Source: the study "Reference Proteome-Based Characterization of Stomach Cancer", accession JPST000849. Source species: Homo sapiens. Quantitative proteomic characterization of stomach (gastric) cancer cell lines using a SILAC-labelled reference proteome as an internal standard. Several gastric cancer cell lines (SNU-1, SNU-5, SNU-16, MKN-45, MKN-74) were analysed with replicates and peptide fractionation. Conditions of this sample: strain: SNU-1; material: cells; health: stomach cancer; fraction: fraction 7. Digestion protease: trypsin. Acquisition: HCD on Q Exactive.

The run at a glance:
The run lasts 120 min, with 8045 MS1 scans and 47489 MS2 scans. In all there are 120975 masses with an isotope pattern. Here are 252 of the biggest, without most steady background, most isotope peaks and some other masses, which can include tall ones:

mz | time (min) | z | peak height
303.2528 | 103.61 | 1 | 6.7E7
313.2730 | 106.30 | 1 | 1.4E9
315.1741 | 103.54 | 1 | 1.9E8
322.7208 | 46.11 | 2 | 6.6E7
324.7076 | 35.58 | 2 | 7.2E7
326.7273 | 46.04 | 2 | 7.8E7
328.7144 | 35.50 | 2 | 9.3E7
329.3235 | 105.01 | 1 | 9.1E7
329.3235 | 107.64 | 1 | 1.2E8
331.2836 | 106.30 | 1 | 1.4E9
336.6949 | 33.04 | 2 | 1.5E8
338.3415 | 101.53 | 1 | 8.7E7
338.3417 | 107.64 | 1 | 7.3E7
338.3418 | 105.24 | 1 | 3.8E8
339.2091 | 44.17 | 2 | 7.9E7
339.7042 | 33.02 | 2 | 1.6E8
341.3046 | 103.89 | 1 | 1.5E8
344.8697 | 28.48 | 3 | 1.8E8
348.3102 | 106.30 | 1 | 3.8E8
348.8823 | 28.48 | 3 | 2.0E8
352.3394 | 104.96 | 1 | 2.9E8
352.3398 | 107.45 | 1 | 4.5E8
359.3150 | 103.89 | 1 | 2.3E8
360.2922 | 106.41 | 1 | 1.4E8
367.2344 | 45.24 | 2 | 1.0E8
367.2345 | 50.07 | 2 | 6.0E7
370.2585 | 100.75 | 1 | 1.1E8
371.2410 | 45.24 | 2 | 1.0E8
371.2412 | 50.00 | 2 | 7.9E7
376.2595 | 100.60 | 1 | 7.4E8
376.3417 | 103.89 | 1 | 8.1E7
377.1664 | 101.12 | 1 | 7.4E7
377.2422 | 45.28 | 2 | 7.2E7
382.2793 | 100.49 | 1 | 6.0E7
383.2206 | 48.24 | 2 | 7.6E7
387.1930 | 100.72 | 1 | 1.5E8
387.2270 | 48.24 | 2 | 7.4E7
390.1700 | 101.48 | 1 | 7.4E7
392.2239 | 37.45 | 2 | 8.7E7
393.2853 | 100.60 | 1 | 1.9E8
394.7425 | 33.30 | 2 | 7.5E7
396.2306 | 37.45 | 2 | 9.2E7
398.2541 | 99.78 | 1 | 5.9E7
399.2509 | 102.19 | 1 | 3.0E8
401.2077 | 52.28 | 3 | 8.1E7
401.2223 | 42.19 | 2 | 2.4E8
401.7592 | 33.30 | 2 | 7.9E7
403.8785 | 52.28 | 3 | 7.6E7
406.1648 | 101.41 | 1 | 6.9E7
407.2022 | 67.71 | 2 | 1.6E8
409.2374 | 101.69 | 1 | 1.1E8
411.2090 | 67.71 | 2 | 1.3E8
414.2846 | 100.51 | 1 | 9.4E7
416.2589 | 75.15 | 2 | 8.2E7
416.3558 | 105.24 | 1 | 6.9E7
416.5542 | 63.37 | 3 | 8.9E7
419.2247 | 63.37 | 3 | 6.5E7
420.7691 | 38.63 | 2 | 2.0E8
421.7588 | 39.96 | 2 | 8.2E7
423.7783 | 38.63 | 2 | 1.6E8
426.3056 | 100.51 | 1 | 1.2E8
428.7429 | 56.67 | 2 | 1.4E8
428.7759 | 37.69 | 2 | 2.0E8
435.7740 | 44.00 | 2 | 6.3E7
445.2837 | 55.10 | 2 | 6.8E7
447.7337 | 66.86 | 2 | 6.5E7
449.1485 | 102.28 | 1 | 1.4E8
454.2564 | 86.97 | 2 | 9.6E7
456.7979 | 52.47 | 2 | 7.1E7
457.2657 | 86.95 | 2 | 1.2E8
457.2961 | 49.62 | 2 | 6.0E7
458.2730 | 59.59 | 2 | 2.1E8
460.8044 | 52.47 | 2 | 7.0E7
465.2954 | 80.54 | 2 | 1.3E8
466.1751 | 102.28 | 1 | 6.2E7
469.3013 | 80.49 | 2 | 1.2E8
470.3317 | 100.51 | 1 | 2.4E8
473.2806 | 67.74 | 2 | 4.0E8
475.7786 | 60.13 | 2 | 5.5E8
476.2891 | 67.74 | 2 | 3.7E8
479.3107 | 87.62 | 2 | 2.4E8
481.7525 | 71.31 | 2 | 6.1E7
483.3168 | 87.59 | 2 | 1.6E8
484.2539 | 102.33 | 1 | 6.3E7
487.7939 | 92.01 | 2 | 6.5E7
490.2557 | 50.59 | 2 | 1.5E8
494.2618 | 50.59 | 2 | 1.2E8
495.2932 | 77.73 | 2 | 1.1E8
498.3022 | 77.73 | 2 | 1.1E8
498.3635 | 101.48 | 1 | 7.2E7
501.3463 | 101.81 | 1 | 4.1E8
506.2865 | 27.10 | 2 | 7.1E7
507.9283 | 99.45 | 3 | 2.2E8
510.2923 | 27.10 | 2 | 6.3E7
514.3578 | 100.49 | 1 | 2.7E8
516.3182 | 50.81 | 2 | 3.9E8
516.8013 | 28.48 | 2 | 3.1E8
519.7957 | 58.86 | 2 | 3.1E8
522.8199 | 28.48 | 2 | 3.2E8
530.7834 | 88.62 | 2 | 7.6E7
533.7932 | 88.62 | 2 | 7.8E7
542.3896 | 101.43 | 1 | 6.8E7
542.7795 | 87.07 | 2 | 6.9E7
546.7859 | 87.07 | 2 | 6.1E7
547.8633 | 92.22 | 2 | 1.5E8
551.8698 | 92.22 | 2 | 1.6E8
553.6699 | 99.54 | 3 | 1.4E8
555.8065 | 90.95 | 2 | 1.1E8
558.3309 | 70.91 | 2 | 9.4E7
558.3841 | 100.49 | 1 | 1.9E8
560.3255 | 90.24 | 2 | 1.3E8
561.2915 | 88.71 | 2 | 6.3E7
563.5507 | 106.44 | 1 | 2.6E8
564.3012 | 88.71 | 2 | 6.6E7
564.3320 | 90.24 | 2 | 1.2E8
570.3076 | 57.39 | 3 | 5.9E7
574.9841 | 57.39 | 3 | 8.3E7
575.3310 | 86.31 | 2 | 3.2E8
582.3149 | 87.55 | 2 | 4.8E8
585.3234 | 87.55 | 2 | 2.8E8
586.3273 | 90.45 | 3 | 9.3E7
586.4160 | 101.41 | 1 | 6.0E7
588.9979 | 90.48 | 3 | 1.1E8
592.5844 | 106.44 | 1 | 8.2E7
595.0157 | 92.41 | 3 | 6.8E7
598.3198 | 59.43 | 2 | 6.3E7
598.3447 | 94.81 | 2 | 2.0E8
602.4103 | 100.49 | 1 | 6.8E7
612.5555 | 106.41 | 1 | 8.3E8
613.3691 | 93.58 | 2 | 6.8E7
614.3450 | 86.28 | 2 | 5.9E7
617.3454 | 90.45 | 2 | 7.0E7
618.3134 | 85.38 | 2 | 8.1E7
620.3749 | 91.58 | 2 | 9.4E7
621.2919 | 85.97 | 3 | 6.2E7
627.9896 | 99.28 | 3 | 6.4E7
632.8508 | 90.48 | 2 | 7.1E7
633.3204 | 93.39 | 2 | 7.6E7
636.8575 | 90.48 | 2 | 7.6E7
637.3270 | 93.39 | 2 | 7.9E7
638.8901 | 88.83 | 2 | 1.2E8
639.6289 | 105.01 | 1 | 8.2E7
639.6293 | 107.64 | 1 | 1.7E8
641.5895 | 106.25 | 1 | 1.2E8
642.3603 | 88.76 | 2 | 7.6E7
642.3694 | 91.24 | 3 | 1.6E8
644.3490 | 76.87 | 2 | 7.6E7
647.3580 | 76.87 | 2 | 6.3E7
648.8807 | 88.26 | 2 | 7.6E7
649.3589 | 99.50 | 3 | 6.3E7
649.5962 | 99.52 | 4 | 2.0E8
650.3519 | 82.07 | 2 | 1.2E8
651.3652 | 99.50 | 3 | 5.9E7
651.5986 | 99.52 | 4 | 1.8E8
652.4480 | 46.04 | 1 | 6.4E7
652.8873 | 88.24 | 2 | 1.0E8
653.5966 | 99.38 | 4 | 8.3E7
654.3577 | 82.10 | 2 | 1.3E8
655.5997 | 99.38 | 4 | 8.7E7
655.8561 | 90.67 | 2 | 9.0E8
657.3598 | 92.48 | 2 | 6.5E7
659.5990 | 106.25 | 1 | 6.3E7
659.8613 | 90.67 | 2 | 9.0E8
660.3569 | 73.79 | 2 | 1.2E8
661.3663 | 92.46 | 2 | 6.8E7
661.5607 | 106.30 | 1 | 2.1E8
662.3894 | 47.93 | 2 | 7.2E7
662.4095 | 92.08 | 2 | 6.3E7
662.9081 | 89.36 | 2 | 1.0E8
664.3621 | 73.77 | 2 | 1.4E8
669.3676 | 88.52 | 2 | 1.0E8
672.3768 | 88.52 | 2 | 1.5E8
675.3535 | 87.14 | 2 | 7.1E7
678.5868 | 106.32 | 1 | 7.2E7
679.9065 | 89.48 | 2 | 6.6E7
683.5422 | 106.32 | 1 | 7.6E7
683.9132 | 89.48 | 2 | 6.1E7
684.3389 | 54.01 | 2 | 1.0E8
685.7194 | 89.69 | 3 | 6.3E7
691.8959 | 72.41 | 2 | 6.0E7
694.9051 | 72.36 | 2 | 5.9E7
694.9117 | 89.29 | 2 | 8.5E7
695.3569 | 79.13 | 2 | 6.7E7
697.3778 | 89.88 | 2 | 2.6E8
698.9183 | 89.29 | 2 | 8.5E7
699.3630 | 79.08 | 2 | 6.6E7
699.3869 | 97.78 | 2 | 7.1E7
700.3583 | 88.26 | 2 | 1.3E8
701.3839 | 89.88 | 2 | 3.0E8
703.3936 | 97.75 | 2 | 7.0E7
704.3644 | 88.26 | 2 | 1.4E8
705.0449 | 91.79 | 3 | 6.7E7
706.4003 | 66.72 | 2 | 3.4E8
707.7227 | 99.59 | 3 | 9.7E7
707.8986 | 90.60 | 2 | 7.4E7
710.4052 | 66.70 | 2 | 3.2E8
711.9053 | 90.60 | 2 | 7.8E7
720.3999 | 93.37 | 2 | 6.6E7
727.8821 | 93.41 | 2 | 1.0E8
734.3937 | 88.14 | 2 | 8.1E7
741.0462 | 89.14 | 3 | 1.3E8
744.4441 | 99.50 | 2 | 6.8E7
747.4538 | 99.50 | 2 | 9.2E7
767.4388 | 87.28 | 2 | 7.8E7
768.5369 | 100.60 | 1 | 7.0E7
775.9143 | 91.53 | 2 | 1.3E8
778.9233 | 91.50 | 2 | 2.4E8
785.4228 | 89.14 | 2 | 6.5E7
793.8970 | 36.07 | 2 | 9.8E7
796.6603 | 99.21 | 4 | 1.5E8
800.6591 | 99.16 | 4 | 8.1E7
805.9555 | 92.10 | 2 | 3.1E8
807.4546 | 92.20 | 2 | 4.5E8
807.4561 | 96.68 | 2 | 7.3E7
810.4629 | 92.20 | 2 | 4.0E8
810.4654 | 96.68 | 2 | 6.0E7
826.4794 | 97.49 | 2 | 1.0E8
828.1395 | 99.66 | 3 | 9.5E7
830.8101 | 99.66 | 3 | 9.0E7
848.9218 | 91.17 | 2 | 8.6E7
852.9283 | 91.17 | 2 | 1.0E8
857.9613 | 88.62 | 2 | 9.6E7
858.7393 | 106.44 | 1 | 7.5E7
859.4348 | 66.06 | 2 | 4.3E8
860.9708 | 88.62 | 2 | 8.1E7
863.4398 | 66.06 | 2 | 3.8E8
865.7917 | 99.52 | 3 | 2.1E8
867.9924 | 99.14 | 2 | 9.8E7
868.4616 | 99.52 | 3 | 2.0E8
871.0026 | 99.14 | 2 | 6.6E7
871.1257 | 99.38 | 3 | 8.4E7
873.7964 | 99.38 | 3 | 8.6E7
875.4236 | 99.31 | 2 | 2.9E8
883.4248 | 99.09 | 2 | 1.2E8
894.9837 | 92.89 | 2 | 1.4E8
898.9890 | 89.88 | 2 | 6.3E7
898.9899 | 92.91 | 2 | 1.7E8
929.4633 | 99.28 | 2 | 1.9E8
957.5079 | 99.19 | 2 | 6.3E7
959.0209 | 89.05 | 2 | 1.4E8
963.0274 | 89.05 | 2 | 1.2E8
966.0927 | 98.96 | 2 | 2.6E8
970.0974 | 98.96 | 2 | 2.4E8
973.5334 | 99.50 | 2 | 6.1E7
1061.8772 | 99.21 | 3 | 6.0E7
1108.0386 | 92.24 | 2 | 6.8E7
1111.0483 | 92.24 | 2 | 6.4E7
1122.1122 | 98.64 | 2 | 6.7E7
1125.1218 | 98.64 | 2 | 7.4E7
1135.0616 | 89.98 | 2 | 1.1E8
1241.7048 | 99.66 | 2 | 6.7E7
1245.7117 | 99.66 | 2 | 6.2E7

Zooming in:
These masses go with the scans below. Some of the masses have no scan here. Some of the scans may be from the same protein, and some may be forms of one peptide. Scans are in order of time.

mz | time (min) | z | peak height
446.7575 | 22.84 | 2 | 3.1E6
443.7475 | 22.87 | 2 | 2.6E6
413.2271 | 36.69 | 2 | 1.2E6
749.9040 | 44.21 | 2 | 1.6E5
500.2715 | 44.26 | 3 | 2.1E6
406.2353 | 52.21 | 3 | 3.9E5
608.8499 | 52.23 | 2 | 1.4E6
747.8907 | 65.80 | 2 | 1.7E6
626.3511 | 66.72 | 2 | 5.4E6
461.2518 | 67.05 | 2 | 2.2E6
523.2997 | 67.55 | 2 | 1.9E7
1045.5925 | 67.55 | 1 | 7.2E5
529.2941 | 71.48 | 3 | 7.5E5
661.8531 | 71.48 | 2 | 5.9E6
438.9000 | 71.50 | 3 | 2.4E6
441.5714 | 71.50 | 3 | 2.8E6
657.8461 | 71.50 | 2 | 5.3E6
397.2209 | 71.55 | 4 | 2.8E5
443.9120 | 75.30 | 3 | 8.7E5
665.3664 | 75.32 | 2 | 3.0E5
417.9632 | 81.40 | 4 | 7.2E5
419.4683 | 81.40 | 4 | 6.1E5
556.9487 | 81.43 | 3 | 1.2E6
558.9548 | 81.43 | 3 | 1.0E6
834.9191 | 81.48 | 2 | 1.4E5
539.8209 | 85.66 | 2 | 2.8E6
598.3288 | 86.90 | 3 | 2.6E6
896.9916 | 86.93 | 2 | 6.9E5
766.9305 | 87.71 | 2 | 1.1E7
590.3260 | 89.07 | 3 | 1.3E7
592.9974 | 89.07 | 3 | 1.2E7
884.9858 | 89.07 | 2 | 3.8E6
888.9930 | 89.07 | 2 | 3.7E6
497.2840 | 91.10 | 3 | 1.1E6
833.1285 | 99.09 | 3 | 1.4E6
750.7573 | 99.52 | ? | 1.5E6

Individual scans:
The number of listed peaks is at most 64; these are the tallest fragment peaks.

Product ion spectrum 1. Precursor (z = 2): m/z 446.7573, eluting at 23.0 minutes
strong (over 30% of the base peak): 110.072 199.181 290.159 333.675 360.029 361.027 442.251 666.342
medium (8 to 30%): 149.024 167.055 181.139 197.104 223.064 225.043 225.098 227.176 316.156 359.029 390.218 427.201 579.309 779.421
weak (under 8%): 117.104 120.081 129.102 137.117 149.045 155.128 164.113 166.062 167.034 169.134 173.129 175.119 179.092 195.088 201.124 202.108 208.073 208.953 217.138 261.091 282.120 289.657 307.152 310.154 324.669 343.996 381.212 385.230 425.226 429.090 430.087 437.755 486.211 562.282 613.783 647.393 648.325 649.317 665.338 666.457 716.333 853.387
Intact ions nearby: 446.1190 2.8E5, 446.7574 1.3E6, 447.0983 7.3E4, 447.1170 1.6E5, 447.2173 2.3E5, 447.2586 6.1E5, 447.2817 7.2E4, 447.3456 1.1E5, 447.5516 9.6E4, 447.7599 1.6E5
First choice: ILSHGGFR[Label:13C(6)]
Match confidence: secure, 99%
Fragment matches:
- y1, 181.14
- y3, 385.23
- y4, 442.25
- y5, 579.31
- y5²⁺, 290.16
- y6, 666.34
- y6²⁺, 333.68
- y7, 779.42
- y7²⁺, 390.22
- b2, 227.18
- y1-NH3, 164.11
- y4-NH3, 425.23
- y5-NH3, 562.28
- y6-H2O, 648.33
- y6-NH3, 649.32
- y6-H2O²⁺, 324.67
- y7-H2O²⁺, 381.21
- a2, 199.18
- p-H2O²⁺, 437.76
- internal-LS-CO, 173.13
- internal-HG, 195.09
- internal-SH-CO, 197.10
- internal-LS, 201.12
- internal-SH, 225.10
- internal-SHG, 282.12
- Imm-H, 110.07
- Imm-F, 120.08

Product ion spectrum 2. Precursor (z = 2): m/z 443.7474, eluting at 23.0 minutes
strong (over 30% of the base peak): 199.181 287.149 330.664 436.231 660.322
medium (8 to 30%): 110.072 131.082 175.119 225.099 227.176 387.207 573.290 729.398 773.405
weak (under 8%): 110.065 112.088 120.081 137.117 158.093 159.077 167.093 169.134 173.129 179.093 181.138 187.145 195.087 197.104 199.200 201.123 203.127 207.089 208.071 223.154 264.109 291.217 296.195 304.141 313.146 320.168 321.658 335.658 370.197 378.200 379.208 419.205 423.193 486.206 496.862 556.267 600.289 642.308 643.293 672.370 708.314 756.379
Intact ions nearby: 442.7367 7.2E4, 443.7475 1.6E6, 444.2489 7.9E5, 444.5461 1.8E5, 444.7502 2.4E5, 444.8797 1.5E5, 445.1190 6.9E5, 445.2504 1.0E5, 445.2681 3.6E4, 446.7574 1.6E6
Compared with scan 1, this peptide measures about 6.02 Da lighter. Shared peaks include that scan's b2. Moved by the same mass, divided by the ion's charge: scan 1's y1 to 175.12, y3 to 379.21, y4 to 436.23, y5 to 573.29, y5²⁺ to 287.15.
First choice: ILSHGGFR
Match confidence: secure, 99%
Fragment matches:
- y1, 175.12
- y3, 379.21
- y4, 436.23
- y5, 573.29
- y5²⁺, 287.15
- y6, 660.32
- y6²⁺, 330.66
- y7, 773.41
- y7²⁺, 387.21
- b2, 227.18
- y1-NH3, 158.09
- y4-NH3, 419.21
- y5-NH3, 556.27
- y6-H2O, 642.31
- y6-NH3, 643.29
- y6-H2O²⁺, 321.66
- y7-NH3, 756.38
- y7-H2O²⁺, 378.20
- b3-H2O, 296.20
- a2, 199.18
- internal-HG-CO, 167.09
- internal-LS-CO, 173.13
- internal-HG, 195.09
- internal-SH-CO, 197.10
- internal-LS, 201.12
- internal-SH-H2O, 207.09
- internal-SH, 225.10
- Imm-H, 110.07
- Imm-R-NH3, 112.09
- Imm-F, 120.08

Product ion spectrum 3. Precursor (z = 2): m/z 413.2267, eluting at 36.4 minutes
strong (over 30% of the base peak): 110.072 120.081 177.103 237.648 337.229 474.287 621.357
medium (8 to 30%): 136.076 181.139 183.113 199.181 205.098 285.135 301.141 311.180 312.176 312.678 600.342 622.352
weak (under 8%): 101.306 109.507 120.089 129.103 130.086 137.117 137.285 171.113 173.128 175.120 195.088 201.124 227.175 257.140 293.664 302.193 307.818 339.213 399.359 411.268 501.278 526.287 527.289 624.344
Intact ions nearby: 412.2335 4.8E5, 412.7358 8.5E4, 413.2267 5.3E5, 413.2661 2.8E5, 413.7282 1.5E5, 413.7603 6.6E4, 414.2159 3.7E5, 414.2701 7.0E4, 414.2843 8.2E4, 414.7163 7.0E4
First choice: GFFHGVR[Label:13C(6)]
Match confidence: probable, 95%
Fragment matches:
- y1, 181.14
- y3, 337.23
- y4, 474.29
- y4²⁺, 237.65
- y5, 621.36
- y5²⁺, 311.18
- b2, 205.10
- a2, 177.10
- internal-HG, 195.09
- internal-FH-CO, 257.14
- internal-FH, 285.14
- Imm-H, 110.07
- Imm-F, 120.08

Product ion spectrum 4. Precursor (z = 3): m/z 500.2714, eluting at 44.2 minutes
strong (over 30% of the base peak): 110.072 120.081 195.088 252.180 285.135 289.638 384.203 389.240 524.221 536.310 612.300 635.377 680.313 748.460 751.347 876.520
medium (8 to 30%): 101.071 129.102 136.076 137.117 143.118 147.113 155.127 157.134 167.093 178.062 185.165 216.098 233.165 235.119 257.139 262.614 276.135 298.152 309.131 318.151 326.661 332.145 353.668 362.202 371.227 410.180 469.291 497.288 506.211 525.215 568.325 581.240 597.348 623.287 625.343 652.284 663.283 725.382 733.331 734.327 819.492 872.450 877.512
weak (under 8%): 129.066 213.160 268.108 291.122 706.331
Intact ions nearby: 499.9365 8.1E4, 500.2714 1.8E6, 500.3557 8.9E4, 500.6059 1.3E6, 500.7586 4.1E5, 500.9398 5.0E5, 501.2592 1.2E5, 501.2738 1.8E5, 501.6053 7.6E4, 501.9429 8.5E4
First choice: GHNTNVGAIVFHPK[Label:13C(6)15N(2)]
Match confidence: secure, 99%
Fragment matches:
- y1, 155.13
- y2, 252.18
- y3, 389.24
- y4, 536.31
- y5, 635.38
- y6, 748.46
- y7, 819.49
- y8, 876.52
- b2, 195.09
- b3, 309.13
- b4, 410.18
- b5, 524.22
- b5²⁺, 262.61
- b6, 623.29
- b7, 680.31
- b8, 751.35
- y1-H2O, 137.12
- y3-H2O, 371.23
- b3-H2O, 291.12
- b5-H2O, 506.21
- b7-NH3, 663.28
- b7-NH3²⁺, 332.15
- b8-H2O, 733.33
- b8-NH3, 734.33
- a2, 167.09
- internal-GA-CO, 101.07
- internal-GA, 129.07
- internal-IV-CO, 185.17
- internal-IV, 213.16
- internal-NT, 216.10
- internal-HP, 235.12
- internal-FH-CO, 257.14
- internal-FH, 285.14
- internal-VFH, 384.20
- internal-IVFH, 497.29
- Imm-H, 110.07
- Imm-F, 120.08

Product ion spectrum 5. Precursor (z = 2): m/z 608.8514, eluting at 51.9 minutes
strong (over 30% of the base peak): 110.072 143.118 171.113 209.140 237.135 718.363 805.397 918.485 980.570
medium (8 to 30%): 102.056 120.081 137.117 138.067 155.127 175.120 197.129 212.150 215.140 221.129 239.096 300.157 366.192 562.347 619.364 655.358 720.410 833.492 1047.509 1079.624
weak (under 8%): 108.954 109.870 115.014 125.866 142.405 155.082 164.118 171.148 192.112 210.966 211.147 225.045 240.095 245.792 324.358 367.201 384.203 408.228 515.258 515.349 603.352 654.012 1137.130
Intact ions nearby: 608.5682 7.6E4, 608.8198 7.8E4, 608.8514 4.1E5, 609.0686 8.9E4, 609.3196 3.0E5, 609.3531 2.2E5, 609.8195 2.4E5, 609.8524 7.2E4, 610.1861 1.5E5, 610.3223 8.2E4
First choice: HVFLTGPPGVGK[Label:13C(6)15N(2)]
Match confidence: secure, 99%
Fragment matches:
- y1, 155.13
- y2, 212.15
- y6, 562.35
- y7, 619.36
- y8, 720.41
- y9, 833.49
- y10, 980.57
- y11, 1079.62
- b2, 237.14
- b3, 384.20
- b6, 655.36
- y1-H2O, 137.12
- b3-H2O, 366.19
- a2, 209.14
- internal-GP, 155.08
- internal-LT-H2O, 197.13
- internal-LT, 215.14
- Imm-H, 110.07
- Imm-F, 120.08

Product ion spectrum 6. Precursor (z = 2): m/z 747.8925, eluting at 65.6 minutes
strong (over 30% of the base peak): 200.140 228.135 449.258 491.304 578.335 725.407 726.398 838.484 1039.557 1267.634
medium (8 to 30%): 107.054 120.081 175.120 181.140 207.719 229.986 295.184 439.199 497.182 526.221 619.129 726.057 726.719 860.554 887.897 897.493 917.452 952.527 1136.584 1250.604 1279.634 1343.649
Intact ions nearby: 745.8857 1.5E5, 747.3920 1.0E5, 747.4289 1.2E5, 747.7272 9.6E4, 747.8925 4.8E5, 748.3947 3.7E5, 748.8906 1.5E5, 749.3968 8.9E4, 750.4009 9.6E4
First choice: NLNNSNLFSPVNR[Label:13C(6)]
Match confidence: secure, 99%
Fragment matches:
- y1, 181.14
- y2, 295.18
- y4, 491.30
- y5, 578.34
- y6, 725.41
- y7, 838.48
- y8, 952.53
- y9, 1039.56
- y11, 1267.63
- b2, 228.14
- b8, 917.45
- y10-NH3, 1136.58
- y11-NH3, 1250.60
- b4-NH3, 439.20
- b5-NH3, 526.22
- a2, 200.14
- Imm-F, 120.08

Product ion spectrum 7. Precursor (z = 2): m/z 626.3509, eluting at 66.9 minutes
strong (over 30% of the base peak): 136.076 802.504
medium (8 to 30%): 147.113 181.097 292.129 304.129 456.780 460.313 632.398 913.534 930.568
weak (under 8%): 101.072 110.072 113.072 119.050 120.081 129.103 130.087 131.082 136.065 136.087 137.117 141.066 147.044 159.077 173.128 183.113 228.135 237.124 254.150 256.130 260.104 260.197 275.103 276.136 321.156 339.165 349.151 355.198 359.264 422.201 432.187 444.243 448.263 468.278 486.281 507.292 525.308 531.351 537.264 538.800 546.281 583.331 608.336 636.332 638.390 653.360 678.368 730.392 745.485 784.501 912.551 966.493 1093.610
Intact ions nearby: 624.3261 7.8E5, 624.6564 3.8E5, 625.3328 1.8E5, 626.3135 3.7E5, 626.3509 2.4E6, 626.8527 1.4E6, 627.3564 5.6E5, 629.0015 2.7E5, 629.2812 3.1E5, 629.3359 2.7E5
First choice: GTYQGLTATVLK
Match confidence: secure, 99%
Fragment matches:
- y1, 147.11
- y2, 260.20
- y3, 359.26
- y4, 460.31
- y5, 531.35
- y6, 632.40
- y7, 745.49
- y8, 802.50
- y9, 930.57
- b2, 159.08
- y1-H2O, 129.10
- y1-NH3, 130.09
- y8-H2O, 784.50
- y9-H2O, 912.55
- y9-NH3, 913.53
- y9-H2O²⁺, 456.78
- y10-NH3²⁺, 538.80
- b2-H2O, 141.07
- b3-H2O, 304.13
- b4-H2O, 432.19
- a2, 131.08
- internal-YQ, 292.13
- internal-YQG, 349.15
- Imm-Q, 101.07
- Imm-Y, 136.08

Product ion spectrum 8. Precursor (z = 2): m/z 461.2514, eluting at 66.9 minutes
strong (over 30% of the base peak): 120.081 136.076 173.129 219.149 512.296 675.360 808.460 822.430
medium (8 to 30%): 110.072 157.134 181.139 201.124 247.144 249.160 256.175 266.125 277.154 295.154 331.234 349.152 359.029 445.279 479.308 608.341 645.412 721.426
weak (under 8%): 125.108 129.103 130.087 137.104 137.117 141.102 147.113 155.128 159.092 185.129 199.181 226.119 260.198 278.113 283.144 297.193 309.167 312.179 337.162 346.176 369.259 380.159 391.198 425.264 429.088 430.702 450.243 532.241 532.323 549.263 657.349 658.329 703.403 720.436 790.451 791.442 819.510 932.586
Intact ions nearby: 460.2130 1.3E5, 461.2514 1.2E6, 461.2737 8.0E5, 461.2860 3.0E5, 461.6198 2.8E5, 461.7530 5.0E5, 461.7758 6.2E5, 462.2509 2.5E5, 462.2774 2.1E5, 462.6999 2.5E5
First choice: VFYSLMR[Label:13C(6)]
Match confidence: secure, 99%
Fragment matches:
- y1, 181.14
- y2, 312.18
- y3, 425.26
- y4, 512.30
- y5, 675.36
- y6, 822.43
- b2, 247.14
- y2-NH3, 295.15
- y5-H2O, 657.35
- y5-NH3, 658.33
- a2, 219.15
- internal-SL-CO, 173.13
- internal-SL, 201.12
- Imm-F, 120.08
- Imm-Y, 136.08

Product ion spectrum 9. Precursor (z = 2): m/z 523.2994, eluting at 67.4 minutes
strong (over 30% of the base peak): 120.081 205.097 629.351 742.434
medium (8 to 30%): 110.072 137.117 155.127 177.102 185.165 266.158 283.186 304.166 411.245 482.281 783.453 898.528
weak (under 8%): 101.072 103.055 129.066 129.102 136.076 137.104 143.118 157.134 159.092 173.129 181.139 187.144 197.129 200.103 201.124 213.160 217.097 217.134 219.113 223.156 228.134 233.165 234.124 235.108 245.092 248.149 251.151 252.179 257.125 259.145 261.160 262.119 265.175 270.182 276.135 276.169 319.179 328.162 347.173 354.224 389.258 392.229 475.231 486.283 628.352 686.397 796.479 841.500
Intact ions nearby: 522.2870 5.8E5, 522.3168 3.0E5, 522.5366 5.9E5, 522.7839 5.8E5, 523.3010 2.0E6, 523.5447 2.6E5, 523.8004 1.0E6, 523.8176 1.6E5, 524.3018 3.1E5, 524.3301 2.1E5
First choice: FGVIFAGAQK[Label:13C(6)15N(2)]
Match confidence: secure, 99%
Fragment matches:
- y1, 155.13
- y2, 283.19
- y3, 354.22
- y4, 411.25
- y5, 482.28
- y6, 629.35
- y7, 742.43
- y8, 841.50
- y9, 898.53
- b2, 205.10
- b3, 304.17
- y1-H2O, 137.12
- y2-H2O, 265.18
- y2-NH3, 266.16
- a2, 177.10
- a3, 276.17
- internal-AG, 129.07
- internal-VI-CO, 185.17
- internal-AQ, 200.10
- internal-VI, 213.16
- internal-FA, 219.11
- internal-IF-CO, 233.17
- internal-GAQ, 257.13
- internal-IF, 261.16
- internal-GVI, 270.18
- internal-FAG, 276.14
- internal-AGAQ, 328.16
- internal-FAGA, 347.17
- Imm-Q, 101.07
- Imm-F, 120.08

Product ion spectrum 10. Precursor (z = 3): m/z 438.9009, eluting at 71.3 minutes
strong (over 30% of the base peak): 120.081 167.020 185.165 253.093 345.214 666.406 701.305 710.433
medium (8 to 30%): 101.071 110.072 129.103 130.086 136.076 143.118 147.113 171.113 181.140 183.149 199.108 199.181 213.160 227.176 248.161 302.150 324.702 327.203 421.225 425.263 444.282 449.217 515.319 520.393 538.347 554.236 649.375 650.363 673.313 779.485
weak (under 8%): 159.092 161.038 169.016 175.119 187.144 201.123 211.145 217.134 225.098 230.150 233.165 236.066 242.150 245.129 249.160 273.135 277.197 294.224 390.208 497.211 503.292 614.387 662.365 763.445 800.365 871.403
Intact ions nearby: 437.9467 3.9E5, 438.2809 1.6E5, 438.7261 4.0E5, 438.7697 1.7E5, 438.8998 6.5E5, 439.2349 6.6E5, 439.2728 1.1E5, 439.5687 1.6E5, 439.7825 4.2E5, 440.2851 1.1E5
First choice: DHPFGFVAVPTK
Match confidence: secure, 99%
Fragment matches:
- y1, 147.11
- y2, 248.16
- y3, 345.21
- y4, 444.28
- y5, 515.32
- y6, 614.39
- b2, 253.09
- b4, 497.21
- b5, 554.24
- b6, 701.31
- b8, 871.40
- y1-H2O, 129.10
- y1-NH3, 130.09
- y2-H2O, 230.15
- y3-H2O, 327.20
- y5-H2O²⁺, 249.16
- a2, 225.10
- a6, 673.31
- internal-VA-CO, 143.12
- internal-VA, 171.11
- internal-PT, 199.11
- internal-PF-CO, 217.13
- internal-PF, 245.13
- internal-PFG, 302.15
- internal-PFGF, 449.22
- Imm-H, 110.07
- Imm-F, 120.08

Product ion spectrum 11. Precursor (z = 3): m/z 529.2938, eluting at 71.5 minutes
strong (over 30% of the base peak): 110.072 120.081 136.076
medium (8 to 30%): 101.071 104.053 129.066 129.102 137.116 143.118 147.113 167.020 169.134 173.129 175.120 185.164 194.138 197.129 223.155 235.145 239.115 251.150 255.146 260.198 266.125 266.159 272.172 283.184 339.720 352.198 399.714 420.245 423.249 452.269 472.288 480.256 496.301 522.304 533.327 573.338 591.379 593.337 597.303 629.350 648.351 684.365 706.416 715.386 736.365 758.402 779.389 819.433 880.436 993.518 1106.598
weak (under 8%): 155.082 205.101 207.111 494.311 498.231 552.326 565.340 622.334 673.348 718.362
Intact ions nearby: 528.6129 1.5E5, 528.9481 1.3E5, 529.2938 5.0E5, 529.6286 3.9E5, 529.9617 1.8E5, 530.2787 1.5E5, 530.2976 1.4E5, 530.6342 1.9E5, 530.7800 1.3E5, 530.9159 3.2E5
First choice: AGLTHIITMDLHQK[Label:13C(6)15N(2)]
Match confidence: probable, 90%
Next best: AGLTHLITMDLHQK[Label:13C(6)15N(2)] (outside chance, 5%)
Fragment matches for the leading candidate:
- y2, 283.18
- y3, 420.25
- y4, 533.33
- y5, 648.35
- y6, 779.39
- y7, 880.44
- y8, 993.52
- y9, 1106.60
- y10²⁺, 622.33
- b2, 129.07
- b5, 480.26
- b6, 593.34
- b7, 706.42
- y1-H2O, 137.12
- y2-NH3, 266.16
- a2, 101.07
- a6, 565.34
- internal-LTH, 352.20
- Imm-M, 104.05
- Imm-H, 110.07

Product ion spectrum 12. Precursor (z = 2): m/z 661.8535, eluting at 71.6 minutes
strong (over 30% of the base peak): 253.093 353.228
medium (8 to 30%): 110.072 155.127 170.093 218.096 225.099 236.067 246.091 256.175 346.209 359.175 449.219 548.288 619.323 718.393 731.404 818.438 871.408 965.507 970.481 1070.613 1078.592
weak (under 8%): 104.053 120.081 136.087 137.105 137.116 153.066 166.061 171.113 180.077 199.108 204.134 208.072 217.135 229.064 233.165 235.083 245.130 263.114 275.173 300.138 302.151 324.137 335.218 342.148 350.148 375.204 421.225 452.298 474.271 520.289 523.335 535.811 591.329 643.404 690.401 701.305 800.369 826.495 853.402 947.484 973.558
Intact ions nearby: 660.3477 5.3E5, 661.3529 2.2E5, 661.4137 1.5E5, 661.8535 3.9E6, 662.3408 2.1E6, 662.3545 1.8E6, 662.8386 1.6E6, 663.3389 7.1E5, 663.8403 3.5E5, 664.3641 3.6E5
Relative to scan 10, this peptide measures about 8.01 Da heavier. Recurring here: that scan's b2, b6 and b8. Moved by the same mass: that scan's y1 to 155.13, y2 to 256.18, y3 to 353.23, y4 to 452.30, y5 to 523.34.
First choice: DHPFGFVAVPTK[Label:13C(6)15N(2)]
Match confidence: secure, 99%
Fragment matches:
- y1, 155.13
- y2, 256.18
- y3, 353.23
- y4, 452.30
- y5, 523.34
- y8, 826.50
- y9, 973.56
- y10, 1070.61
- y10²⁺, 535.81
- b2, 253.09
- b3, 350.15
- b6, 701.31
- b7, 800.37
- b8, 871.41
- b9, 970.48
- y1-H2O, 137.12
- y3-H2O, 335.22
- b2-H2O, 235.08
- b6-H2O²⁺, 342.15
- b8-H2O, 853.40
- a2, 225.10
- internal-VA, 171.11
- internal-PT, 199.11
- internal-PF-CO, 217.14
- internal-PF, 245.13
- internal-PFG, 302.15
- internal-GFVA, 375.20
- internal-PFGF, 449.22
- internal-PFGFV, 548.29
- internal-PFGFVA, 619.32
- Imm-H, 110.07
- Imm-F, 120.08

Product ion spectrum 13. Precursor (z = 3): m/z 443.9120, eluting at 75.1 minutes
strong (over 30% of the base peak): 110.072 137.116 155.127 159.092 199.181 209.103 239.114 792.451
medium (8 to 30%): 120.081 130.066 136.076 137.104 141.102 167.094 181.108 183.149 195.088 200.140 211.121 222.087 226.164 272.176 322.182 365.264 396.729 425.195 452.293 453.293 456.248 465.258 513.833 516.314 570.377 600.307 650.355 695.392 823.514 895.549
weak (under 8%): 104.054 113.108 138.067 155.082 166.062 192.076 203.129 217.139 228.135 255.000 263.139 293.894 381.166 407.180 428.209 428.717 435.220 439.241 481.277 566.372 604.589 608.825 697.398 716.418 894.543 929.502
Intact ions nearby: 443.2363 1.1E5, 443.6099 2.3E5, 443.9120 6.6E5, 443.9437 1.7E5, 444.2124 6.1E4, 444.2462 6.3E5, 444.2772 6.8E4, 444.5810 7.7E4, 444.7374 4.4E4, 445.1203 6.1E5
First choice: IWTHPGWSPLK[Label:13C(6)15N(2)]
Match confidence: secure, 99%
Fragment matches:
- y1, 155.13
- y3, 365.26
- y4, 452.29
- y6, 695.39
- y7, 792.45
- y7²⁺, 396.73
- y8, 929.50
- y8²⁺, 465.26
- y10²⁺, 608.83
- y1-H2O, 137.12
- y8-H2O²⁺, 456.25
- y10-NH3²⁺, 600.31
- a2, 272.18
- internal-WTH-H2O, 407.18
- internal-WTH, 425.20
- Imm-H, 110.07
- Imm-W, 159.09

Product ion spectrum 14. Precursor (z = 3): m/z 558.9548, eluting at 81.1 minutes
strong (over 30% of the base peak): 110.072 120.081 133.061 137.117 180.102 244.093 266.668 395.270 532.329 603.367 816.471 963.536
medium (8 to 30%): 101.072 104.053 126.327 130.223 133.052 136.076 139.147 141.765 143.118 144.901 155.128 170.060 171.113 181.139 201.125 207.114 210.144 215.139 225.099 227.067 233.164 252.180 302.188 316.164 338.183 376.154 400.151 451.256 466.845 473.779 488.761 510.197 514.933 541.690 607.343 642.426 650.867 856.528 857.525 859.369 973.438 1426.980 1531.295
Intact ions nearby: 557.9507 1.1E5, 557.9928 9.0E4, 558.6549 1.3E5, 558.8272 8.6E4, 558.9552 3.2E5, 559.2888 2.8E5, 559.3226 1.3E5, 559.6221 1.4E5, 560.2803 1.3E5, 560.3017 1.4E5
First choice: DQMSHLFNVAHTLR[Label:13C(6)]
Match confidence: secure, 99%
Fragment matches:
- y1, 181.14
- y3, 395.27
- y4, 532.33
- y4²⁺, 266.67
- y5, 603.37
- y5²⁺, 302.19
- y7, 816.47
- y8, 963.54
- y10²⁺, 607.34
- y11²⁺, 650.87
- b2, 244.09
- b7, 859.37
- b8, 973.44
- b2-NH3, 227.07
- internal-VA-CO, 143.12
- internal-VA, 171.11
- internal-TL, 215.14
- internal-SH, 225.10
- internal-SHL, 338.18
- Imm-Q, 101.07
- Imm-M, 104.05
- Imm-H, 110.07
- Imm-F, 120.08

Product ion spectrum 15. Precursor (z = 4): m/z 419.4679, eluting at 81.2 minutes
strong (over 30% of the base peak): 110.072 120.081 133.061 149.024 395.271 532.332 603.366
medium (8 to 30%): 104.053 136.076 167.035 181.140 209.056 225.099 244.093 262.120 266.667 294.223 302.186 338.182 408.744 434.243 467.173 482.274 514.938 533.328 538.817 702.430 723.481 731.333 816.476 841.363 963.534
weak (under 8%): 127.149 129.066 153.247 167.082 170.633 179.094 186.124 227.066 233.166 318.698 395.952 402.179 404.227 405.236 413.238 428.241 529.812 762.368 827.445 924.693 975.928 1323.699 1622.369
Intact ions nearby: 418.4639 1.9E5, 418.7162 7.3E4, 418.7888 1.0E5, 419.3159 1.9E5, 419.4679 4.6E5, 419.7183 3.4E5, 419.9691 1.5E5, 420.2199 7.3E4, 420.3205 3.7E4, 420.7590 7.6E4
Same neutral mass as scan 14, in a different charge state and at about the same time. Recurring here: scan 14's y1, y3, y4, y4²⁺, y5, y5²⁺, y7 and y8.
First choice: DQMSHLFNVAHTLR[Label:13C(6)]
Match confidence: secure, 99%
Fragment matches:
- y1, 181.14
- y2, 294.22
- y3, 395.27
- y4, 532.33
- y4²⁺, 266.67
- y5, 603.37
- y5²⁺, 302.19
- y6, 702.43
- y7, 816.48
- y7²⁺, 408.74
- y8, 963.53
- y8²⁺, 482.27
- y9²⁺, 538.82
- y10³⁺, 405.24
- y11³⁺, 434.24
- b2, 244.09
- y9-H2O²⁺, 529.81
- b2-NH3, 227.07
- b7-H2O, 841.36
- internal-SH, 225.10
- internal-FN, 262.12
- internal-SHL, 338.18
- Imm-M, 104.05
- Imm-H, 110.07
- Imm-F, 120.08

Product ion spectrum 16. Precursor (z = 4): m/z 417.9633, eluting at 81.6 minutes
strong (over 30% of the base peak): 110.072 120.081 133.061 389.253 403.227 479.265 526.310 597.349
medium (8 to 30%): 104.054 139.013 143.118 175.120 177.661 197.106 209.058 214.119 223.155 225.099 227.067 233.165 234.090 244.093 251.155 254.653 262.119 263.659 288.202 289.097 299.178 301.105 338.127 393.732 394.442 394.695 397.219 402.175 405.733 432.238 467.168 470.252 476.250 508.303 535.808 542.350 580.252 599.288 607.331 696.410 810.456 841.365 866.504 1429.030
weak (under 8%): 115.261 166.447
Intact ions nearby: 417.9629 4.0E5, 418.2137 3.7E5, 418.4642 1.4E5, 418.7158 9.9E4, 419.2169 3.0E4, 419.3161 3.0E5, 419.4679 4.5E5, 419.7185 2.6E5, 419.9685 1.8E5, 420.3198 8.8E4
Compared with scan 15, this peptide measures about 6.02 Da lighter. Recurring here: that scan's b2. Moved by the same mass, divided by the ion's charge: that scan's y1 to 175.12, y2 to 288.20, y3 to 389.25, y4 to 526.31, y4²⁺ to 263.66.
First choice: DQMSHLFNVAHTLR
Match confidence: secure, 99%
Fragment matches:
- y1, 175.12
- y2, 288.20
- y3, 389.25
- y4, 526.31
- y4²⁺, 263.66
- y5, 597.35
- y5²⁺, 299.18
- y6, 696.41
- y7, 810.46
- y7²⁺, 405.73
- y8²⁺, 479.27
- y9²⁺, 535.81
- y10³⁺, 403.23
- y11³⁺, 432.24
- b2, 244.09
- y4-H2O, 508.30
- y4-H2O²⁺, 254.65
- y7-NH3²⁺, 397.22
- b2-NH3, 227.07
- b7-H2O, 841.37
- internal-SH-CO, 197.11
- internal-NV, 214.12
- internal-SH, 225.10
- internal-FN, 262.12
- Imm-M, 104.05
- Imm-H, 110.07
- Imm-F, 120.08

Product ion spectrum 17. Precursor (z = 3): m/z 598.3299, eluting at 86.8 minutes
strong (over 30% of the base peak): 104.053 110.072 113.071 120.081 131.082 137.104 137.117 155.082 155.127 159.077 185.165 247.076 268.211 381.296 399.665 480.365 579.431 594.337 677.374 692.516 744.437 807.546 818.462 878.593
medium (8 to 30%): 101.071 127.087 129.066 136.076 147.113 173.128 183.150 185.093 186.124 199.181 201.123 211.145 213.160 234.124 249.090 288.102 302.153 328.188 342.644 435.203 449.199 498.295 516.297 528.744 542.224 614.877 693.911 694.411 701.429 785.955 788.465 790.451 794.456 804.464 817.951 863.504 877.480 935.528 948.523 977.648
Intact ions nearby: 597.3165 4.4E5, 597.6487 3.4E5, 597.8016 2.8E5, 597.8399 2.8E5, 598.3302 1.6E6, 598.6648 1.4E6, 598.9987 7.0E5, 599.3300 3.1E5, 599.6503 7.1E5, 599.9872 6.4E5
First choice: GTM[Oxidation]TTGHNVADLVVILK[Label:13C(6)15N(2)]
Match confidence: secure, 99%
Fragment matches:
- y1, 155.13
- y2, 268.21
- y3, 381.30
- y4, 480.37
- y5, 579.43
- y6, 692.52
- y7, 807.55
- y9, 977.65
- y11²⁺, 614.88
- y13²⁺, 693.91
- y14²⁺, 744.44
- y15²⁺, 817.95
- b2, 159.08
- y1-H2O, 137.12
- y15-CH4SO²⁺, 785.96
- b3-H2O, 288.10
- b7-H2O²⁺, 342.64
- b8-H2O²⁺, 399.67
- b9-H2O²⁺, 449.20
- b11-H2O²⁺, 542.22
- a2, 131.08
- internal-LV-CO, 185.17
- internal-LV, 213.16
- internal-TM[Oxidation], 249.09
- internal-DLV, 328.19
- Imm-M, 104.05
- Imm-H, 110.07
- y13²⁺ isotope, 694.41

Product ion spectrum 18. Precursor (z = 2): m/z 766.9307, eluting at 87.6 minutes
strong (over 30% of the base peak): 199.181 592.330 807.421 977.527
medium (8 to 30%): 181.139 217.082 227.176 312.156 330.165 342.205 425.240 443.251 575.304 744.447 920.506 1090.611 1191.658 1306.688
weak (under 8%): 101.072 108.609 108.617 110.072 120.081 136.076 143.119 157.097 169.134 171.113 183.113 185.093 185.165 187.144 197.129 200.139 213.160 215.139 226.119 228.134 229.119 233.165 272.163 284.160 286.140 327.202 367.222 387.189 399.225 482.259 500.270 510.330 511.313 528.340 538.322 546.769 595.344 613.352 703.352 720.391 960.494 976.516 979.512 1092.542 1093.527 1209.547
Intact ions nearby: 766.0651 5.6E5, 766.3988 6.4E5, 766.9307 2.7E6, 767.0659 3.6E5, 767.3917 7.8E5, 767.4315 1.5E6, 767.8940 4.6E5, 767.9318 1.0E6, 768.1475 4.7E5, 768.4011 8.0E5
First choice: LLDTIGISQPQWR[Label:13C(6)]
Match confidence: secure, 99%
Fragment matches:
- y1, 181.14
- y2, 367.22
- y4, 592.33
- y5, 720.39
- y6, 807.42
- y7, 920.51
- y8, 977.53
- y9, 1090.61
- y10, 1191.66
- y11, 1306.69
- b2, 227.18
- b3, 342.21
- b4, 443.25
- b6, 613.35
- y4-NH3, 575.30
- y8-NH3, 960.49
- b4-H2O, 425.24
- b5-H2O, 538.32
- b6-H2O, 595.34
- a2, 199.18
- internal-IG-CO, 143.12
- internal-IG, 171.11
- internal-TI-CO, 187.14
- internal-TI-H2O, 197.13
- internal-TI, 215.14
- internal-DT, 217.08
- internal-QP, 226.12
- internal-LD, 229.12
- internal-TIG, 272.16
- internal-LDT-H2O, 312.16
- internal-LDT, 330.17
- internal-DTIG, 387.19
- Imm-Q, 101.07

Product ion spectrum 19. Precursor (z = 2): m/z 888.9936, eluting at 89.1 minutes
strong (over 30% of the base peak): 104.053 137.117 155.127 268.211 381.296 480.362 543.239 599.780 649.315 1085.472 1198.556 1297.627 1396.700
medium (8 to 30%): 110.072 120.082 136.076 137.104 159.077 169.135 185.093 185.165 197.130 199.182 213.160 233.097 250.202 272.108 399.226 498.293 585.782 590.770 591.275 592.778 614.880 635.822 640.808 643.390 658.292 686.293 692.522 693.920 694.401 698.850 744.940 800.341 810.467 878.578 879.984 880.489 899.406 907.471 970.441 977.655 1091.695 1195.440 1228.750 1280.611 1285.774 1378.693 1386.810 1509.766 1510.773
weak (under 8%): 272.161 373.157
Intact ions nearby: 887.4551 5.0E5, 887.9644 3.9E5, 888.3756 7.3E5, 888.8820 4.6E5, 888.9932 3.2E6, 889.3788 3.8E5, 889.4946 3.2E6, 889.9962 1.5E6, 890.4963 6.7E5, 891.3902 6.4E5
Against scan 17, this peptide measures about 16.00 Da lighter. The peaks in common include that scan's y1, y2, y3, y4, y6, y9, y11²⁺ and y13²⁺.
First choice: GTMTTGHNVADLVVILK[Label:13C(6)15N(2)]
Match confidence: secure, 99%
Fragment matches:
- y1, 155.13
- y2, 268.21
- y3, 381.30
- y4, 480.36
- y6, 692.52
- y8, 878.58
- y9, 977.66
- y10, 1091.70
- y11, 1228.75
- y11²⁺, 614.88
- y12, 1285.77
- y12²⁺, 643.39
- y13, 1386.81
- y13²⁺, 693.92
- b2, 159.08
- b7, 686.29
- b8, 800.34
- b9, 899.41
- b10, 970.44
- b11, 1085.47
- b11²⁺, 543.24
- b12, 1198.56
- b12²⁺, 599.78
- b13, 1297.63
- b13²⁺, 649.32
- b14, 1396.70
- b14²⁺, 698.85
- b15, 1509.77
- y1-H2O, 137.12
- y2-H2O, 250.20
- b3-H2O, 272.11
- b4-H2O, 373.16
- b12-H2O²⁺, 590.77
- b12-NH3²⁺, 591.28
- b13-NH3, 1280.61
- b13-NH3²⁺, 640.81
- b14-H2O, 1378.69
- p-H2O²⁺, 879.98
- p-NH3²⁺, 880.49
- internal-LV-CO, 185.17
- internal-LV, 213.16
- internal-TM, 233.10
- internal-VADL, 399.23
- Imm-M, 104.05
- Imm-H, 110.07
- b15 isotope, 1510.77

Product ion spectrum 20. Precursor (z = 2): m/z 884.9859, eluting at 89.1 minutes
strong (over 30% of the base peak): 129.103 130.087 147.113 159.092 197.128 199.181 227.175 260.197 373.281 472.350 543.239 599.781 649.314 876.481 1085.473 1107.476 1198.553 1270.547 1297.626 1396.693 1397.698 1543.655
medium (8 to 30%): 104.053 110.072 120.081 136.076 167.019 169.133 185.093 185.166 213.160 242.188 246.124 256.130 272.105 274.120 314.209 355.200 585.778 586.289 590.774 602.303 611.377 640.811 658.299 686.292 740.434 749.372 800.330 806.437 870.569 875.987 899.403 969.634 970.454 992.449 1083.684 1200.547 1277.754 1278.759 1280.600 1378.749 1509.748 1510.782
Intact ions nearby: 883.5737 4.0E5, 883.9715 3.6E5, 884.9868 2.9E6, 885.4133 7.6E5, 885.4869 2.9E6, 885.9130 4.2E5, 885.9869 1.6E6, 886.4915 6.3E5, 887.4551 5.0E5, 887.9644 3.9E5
Against scan 19, this peptide measures about 8.02 Da lighter. Shared peaks include scan 19's b10, b11, b11²⁺, b12, b12²⁺, b13, b13²⁺ and b14. Shifted by that mass: that scan's y1 to 147.11, y2 to 260.20, y3 to 373.28, y4 to 472.35, y8 to 870.57.
First choice: GTMTTGHNVADLVVILK
Match confidence: secure, 99%
Fragment matches:
- y1, 147.11
- y2, 260.20
- y3, 373.28
- y4, 472.35
- y8, 870.57
- y9, 969.63
- y10, 1083.68
- y12, 1277.75
- y14²⁺, 740.43
- b7, 686.29
- b8, 800.33
- b9, 899.40
- b10, 970.45
- b11, 1085.47
- b11²⁺, 543.24
- b12, 1198.55
- b12²⁺, 599.78
- b13, 1297.63
- b13²⁺, 649.31
- b14, 1396.69
- y1-H2O, 129.10
- y1-NH3, 130.09
- y2-H2O, 242.19
- b3-H2O, 272.11
- b12-H2O²⁺, 590.77
- b13-NH3, 1280.60
- a7, 658.30
- p-H2O²⁺, 875.99
- p-NH3²⁺, 876.48
- internal-LV-CO, 185.17
- internal-IL-CO, 199.18
- internal-LV, 213.16
- internal-IL, 227.18
- Imm-M, 104.05
- Imm-H, 110.07
- y12 isotope, 1278.76
- b14 isotope, 1397.70

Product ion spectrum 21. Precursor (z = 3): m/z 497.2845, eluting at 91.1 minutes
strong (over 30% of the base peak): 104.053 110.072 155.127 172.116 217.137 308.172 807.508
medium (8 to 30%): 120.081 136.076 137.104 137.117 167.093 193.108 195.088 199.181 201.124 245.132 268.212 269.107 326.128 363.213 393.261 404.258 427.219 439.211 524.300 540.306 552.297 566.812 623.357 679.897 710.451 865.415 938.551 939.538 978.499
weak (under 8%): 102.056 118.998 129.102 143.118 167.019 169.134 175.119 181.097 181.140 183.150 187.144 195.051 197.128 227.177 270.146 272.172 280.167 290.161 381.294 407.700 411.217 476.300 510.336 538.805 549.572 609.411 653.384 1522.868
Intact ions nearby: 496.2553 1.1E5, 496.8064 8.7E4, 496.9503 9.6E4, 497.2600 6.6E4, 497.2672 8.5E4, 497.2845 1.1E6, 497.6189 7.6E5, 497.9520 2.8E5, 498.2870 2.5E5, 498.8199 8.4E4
First choice: MLLGHMPTVELLK[Label:13C(6)15N(2)]
Match confidence: secure, 99%
Fragment matches:
- y1, 155.13
- y2, 268.21
- y3, 381.29
- y4, 510.34
- y5, 609.41
- y6, 710.45
- y7, 807.51
- y7²⁺, 404.26
- y8, 938.55
- y10²⁺, 566.81
- y11²⁺, 623.36
- y12²⁺, 679.90
- b2, 245.13
- b5, 552.30
- y1-H2O, 137.12
- a2, 217.14
- a5, 524.30
- internal-GH-CO, 167.09
- internal-GH, 195.09
- internal-LL-CO, 199.18
- internal-TV, 201.12
- internal-LL, 227.18
- internal-HM, 269.11
- internal-LGH, 308.17
- internal-GHM, 326.13
- internal-PTVE, 427.22
- internal-LGHM, 439.21
- internal-PTVEL, 540.31
- internal-PTVELL, 653.38
- Imm-E, 102.06
- Imm-M, 104.05
- Imm-H, 110.07

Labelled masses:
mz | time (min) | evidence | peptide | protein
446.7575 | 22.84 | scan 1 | ILSHGGFR[Label:13C(6)] | ILF2
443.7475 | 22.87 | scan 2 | ILSHGGFR | ILF2
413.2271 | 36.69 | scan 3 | GFFHGVR[Label:13C(6)] | SLC25A1
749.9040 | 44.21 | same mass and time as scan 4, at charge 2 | GHNTNVGAIVFHPK[Label:13C(6)15N(2)] | PRPF4
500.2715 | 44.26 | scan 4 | GHNTNVGAIVFHPK[Label:13C(6)15N(2)] | PRPF4
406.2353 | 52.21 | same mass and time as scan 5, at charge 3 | HVFLTGPPGVGK[Label:13C(6)15N(2)] | NTPCR
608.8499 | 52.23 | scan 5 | HVFLTGPPGVGK[Label:13C(6)15N(2)] | NTPCR
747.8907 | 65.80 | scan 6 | NLNNSNLFSPVNR[Label:13C(6)] | NUP98
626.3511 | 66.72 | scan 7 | GTYQGLTATVLK | SLC25A1
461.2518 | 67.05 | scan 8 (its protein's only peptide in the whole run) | VFYSLMR[Label:13C(6)] | EPHX1 (rests on one peptide)
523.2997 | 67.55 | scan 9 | FGVIFAGAQK[Label:13C(6)15N(2)] | PSAT1
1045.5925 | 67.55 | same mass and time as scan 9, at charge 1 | FGVIFAGAQK[Label:13C(6)15N(2)] | PSAT1
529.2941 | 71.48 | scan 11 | AGLTHIITMDLHQK[Label:13C(6)15N(2)] | PRPSAP1 (or a close relative)
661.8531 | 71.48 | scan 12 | DHPFGFVAVPTK[Label:13C(6)15N(2)] | UBE2I
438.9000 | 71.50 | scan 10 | DHPFGFVAVPTK | UBE2I
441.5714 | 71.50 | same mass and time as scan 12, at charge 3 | DHPFGFVAVPTK[Label:13C(6)15N(2)] | UBE2I
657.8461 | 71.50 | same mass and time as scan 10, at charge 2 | DHPFGFVAVPTK | UBE2I
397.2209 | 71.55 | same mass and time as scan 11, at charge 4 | AGLTHIITMDLHQK[Label:13C(6)15N(2)] | PRPSAP1 (or a close relative)
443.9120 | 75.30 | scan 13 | IWTHPGWSPLK[Label:13C(6)15N(2)] | PRPF4
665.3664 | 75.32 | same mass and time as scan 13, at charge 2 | IWTHPGWSPLK[Label:13C(6)15N(2)] | PRPF4
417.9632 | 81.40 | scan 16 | DQMSHLFNVAHTLR | CAD
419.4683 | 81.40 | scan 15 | DQMSHLFNVAHTLR[Label:13C(6)] | CAD
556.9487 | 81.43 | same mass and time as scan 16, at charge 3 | DQMSHLFNVAHTLR | CAD
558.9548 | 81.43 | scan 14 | DQMSHLFNVAHTLR[Label:13C(6)] | CAD
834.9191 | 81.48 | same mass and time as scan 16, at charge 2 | DQMSHLFNVAHTLR | CAD
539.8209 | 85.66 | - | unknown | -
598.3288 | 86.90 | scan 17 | GTM[Oxidation]TTGHNVADLVVILK[Label:13C(6)15N(2)] | ILF2
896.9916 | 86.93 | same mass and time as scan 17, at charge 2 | GTM[Oxidation]TTGHNVADLVVILK[Label:13C(6)15N(2)] | ILF2
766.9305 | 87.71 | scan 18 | LLDTIGISQPQWR[Label:13C(6)] | CAD
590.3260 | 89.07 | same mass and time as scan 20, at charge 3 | GTMTTGHNVADLVVILK | ILF2
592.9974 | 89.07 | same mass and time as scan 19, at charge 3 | GTMTTGHNVADLVVILK[Label:13C(6)15N(2)] | ILF2
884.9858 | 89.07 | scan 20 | GTMTTGHNVADLVVILK | ILF2
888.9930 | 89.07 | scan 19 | GTMTTGHNVADLVVILK[Label:13C(6)15N(2)] | ILF2
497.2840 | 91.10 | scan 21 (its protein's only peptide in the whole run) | MLLGHMPTVELLK[Label:13C(6)15N(2)] | PCID2 (rests on one peptide)
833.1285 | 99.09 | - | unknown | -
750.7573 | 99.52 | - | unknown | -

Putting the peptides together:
- Scans 1, 2, 17, 19 and 20: 2 peptides of Interleukin enhancer-binding factor 2 (ILF2, Q12905). These scans cover residues 111-127 and 320-327 of its 390 residues.
- Scans 3 and 7: 2 peptides of Tricarboxylate transport protein, mitochondrial (SLC25A1, P53007). These scans cover residues 163-169 and 179-190 of its 311 residues.
- Scans 4 and 13: 2 peptides of U4/U6 small nuclear ribonucleoprotein Prp4 (PRPF4, O43172). These scans cover residues 271-284 and 476-486 of its 522 residues.
- Scans 14, 15, 16 and 18: 2 peptides of Multifunctional protein CAD (CAD, P27708). These scans cover residues 1054-1066 and 1935-1948 of its 2225 residues.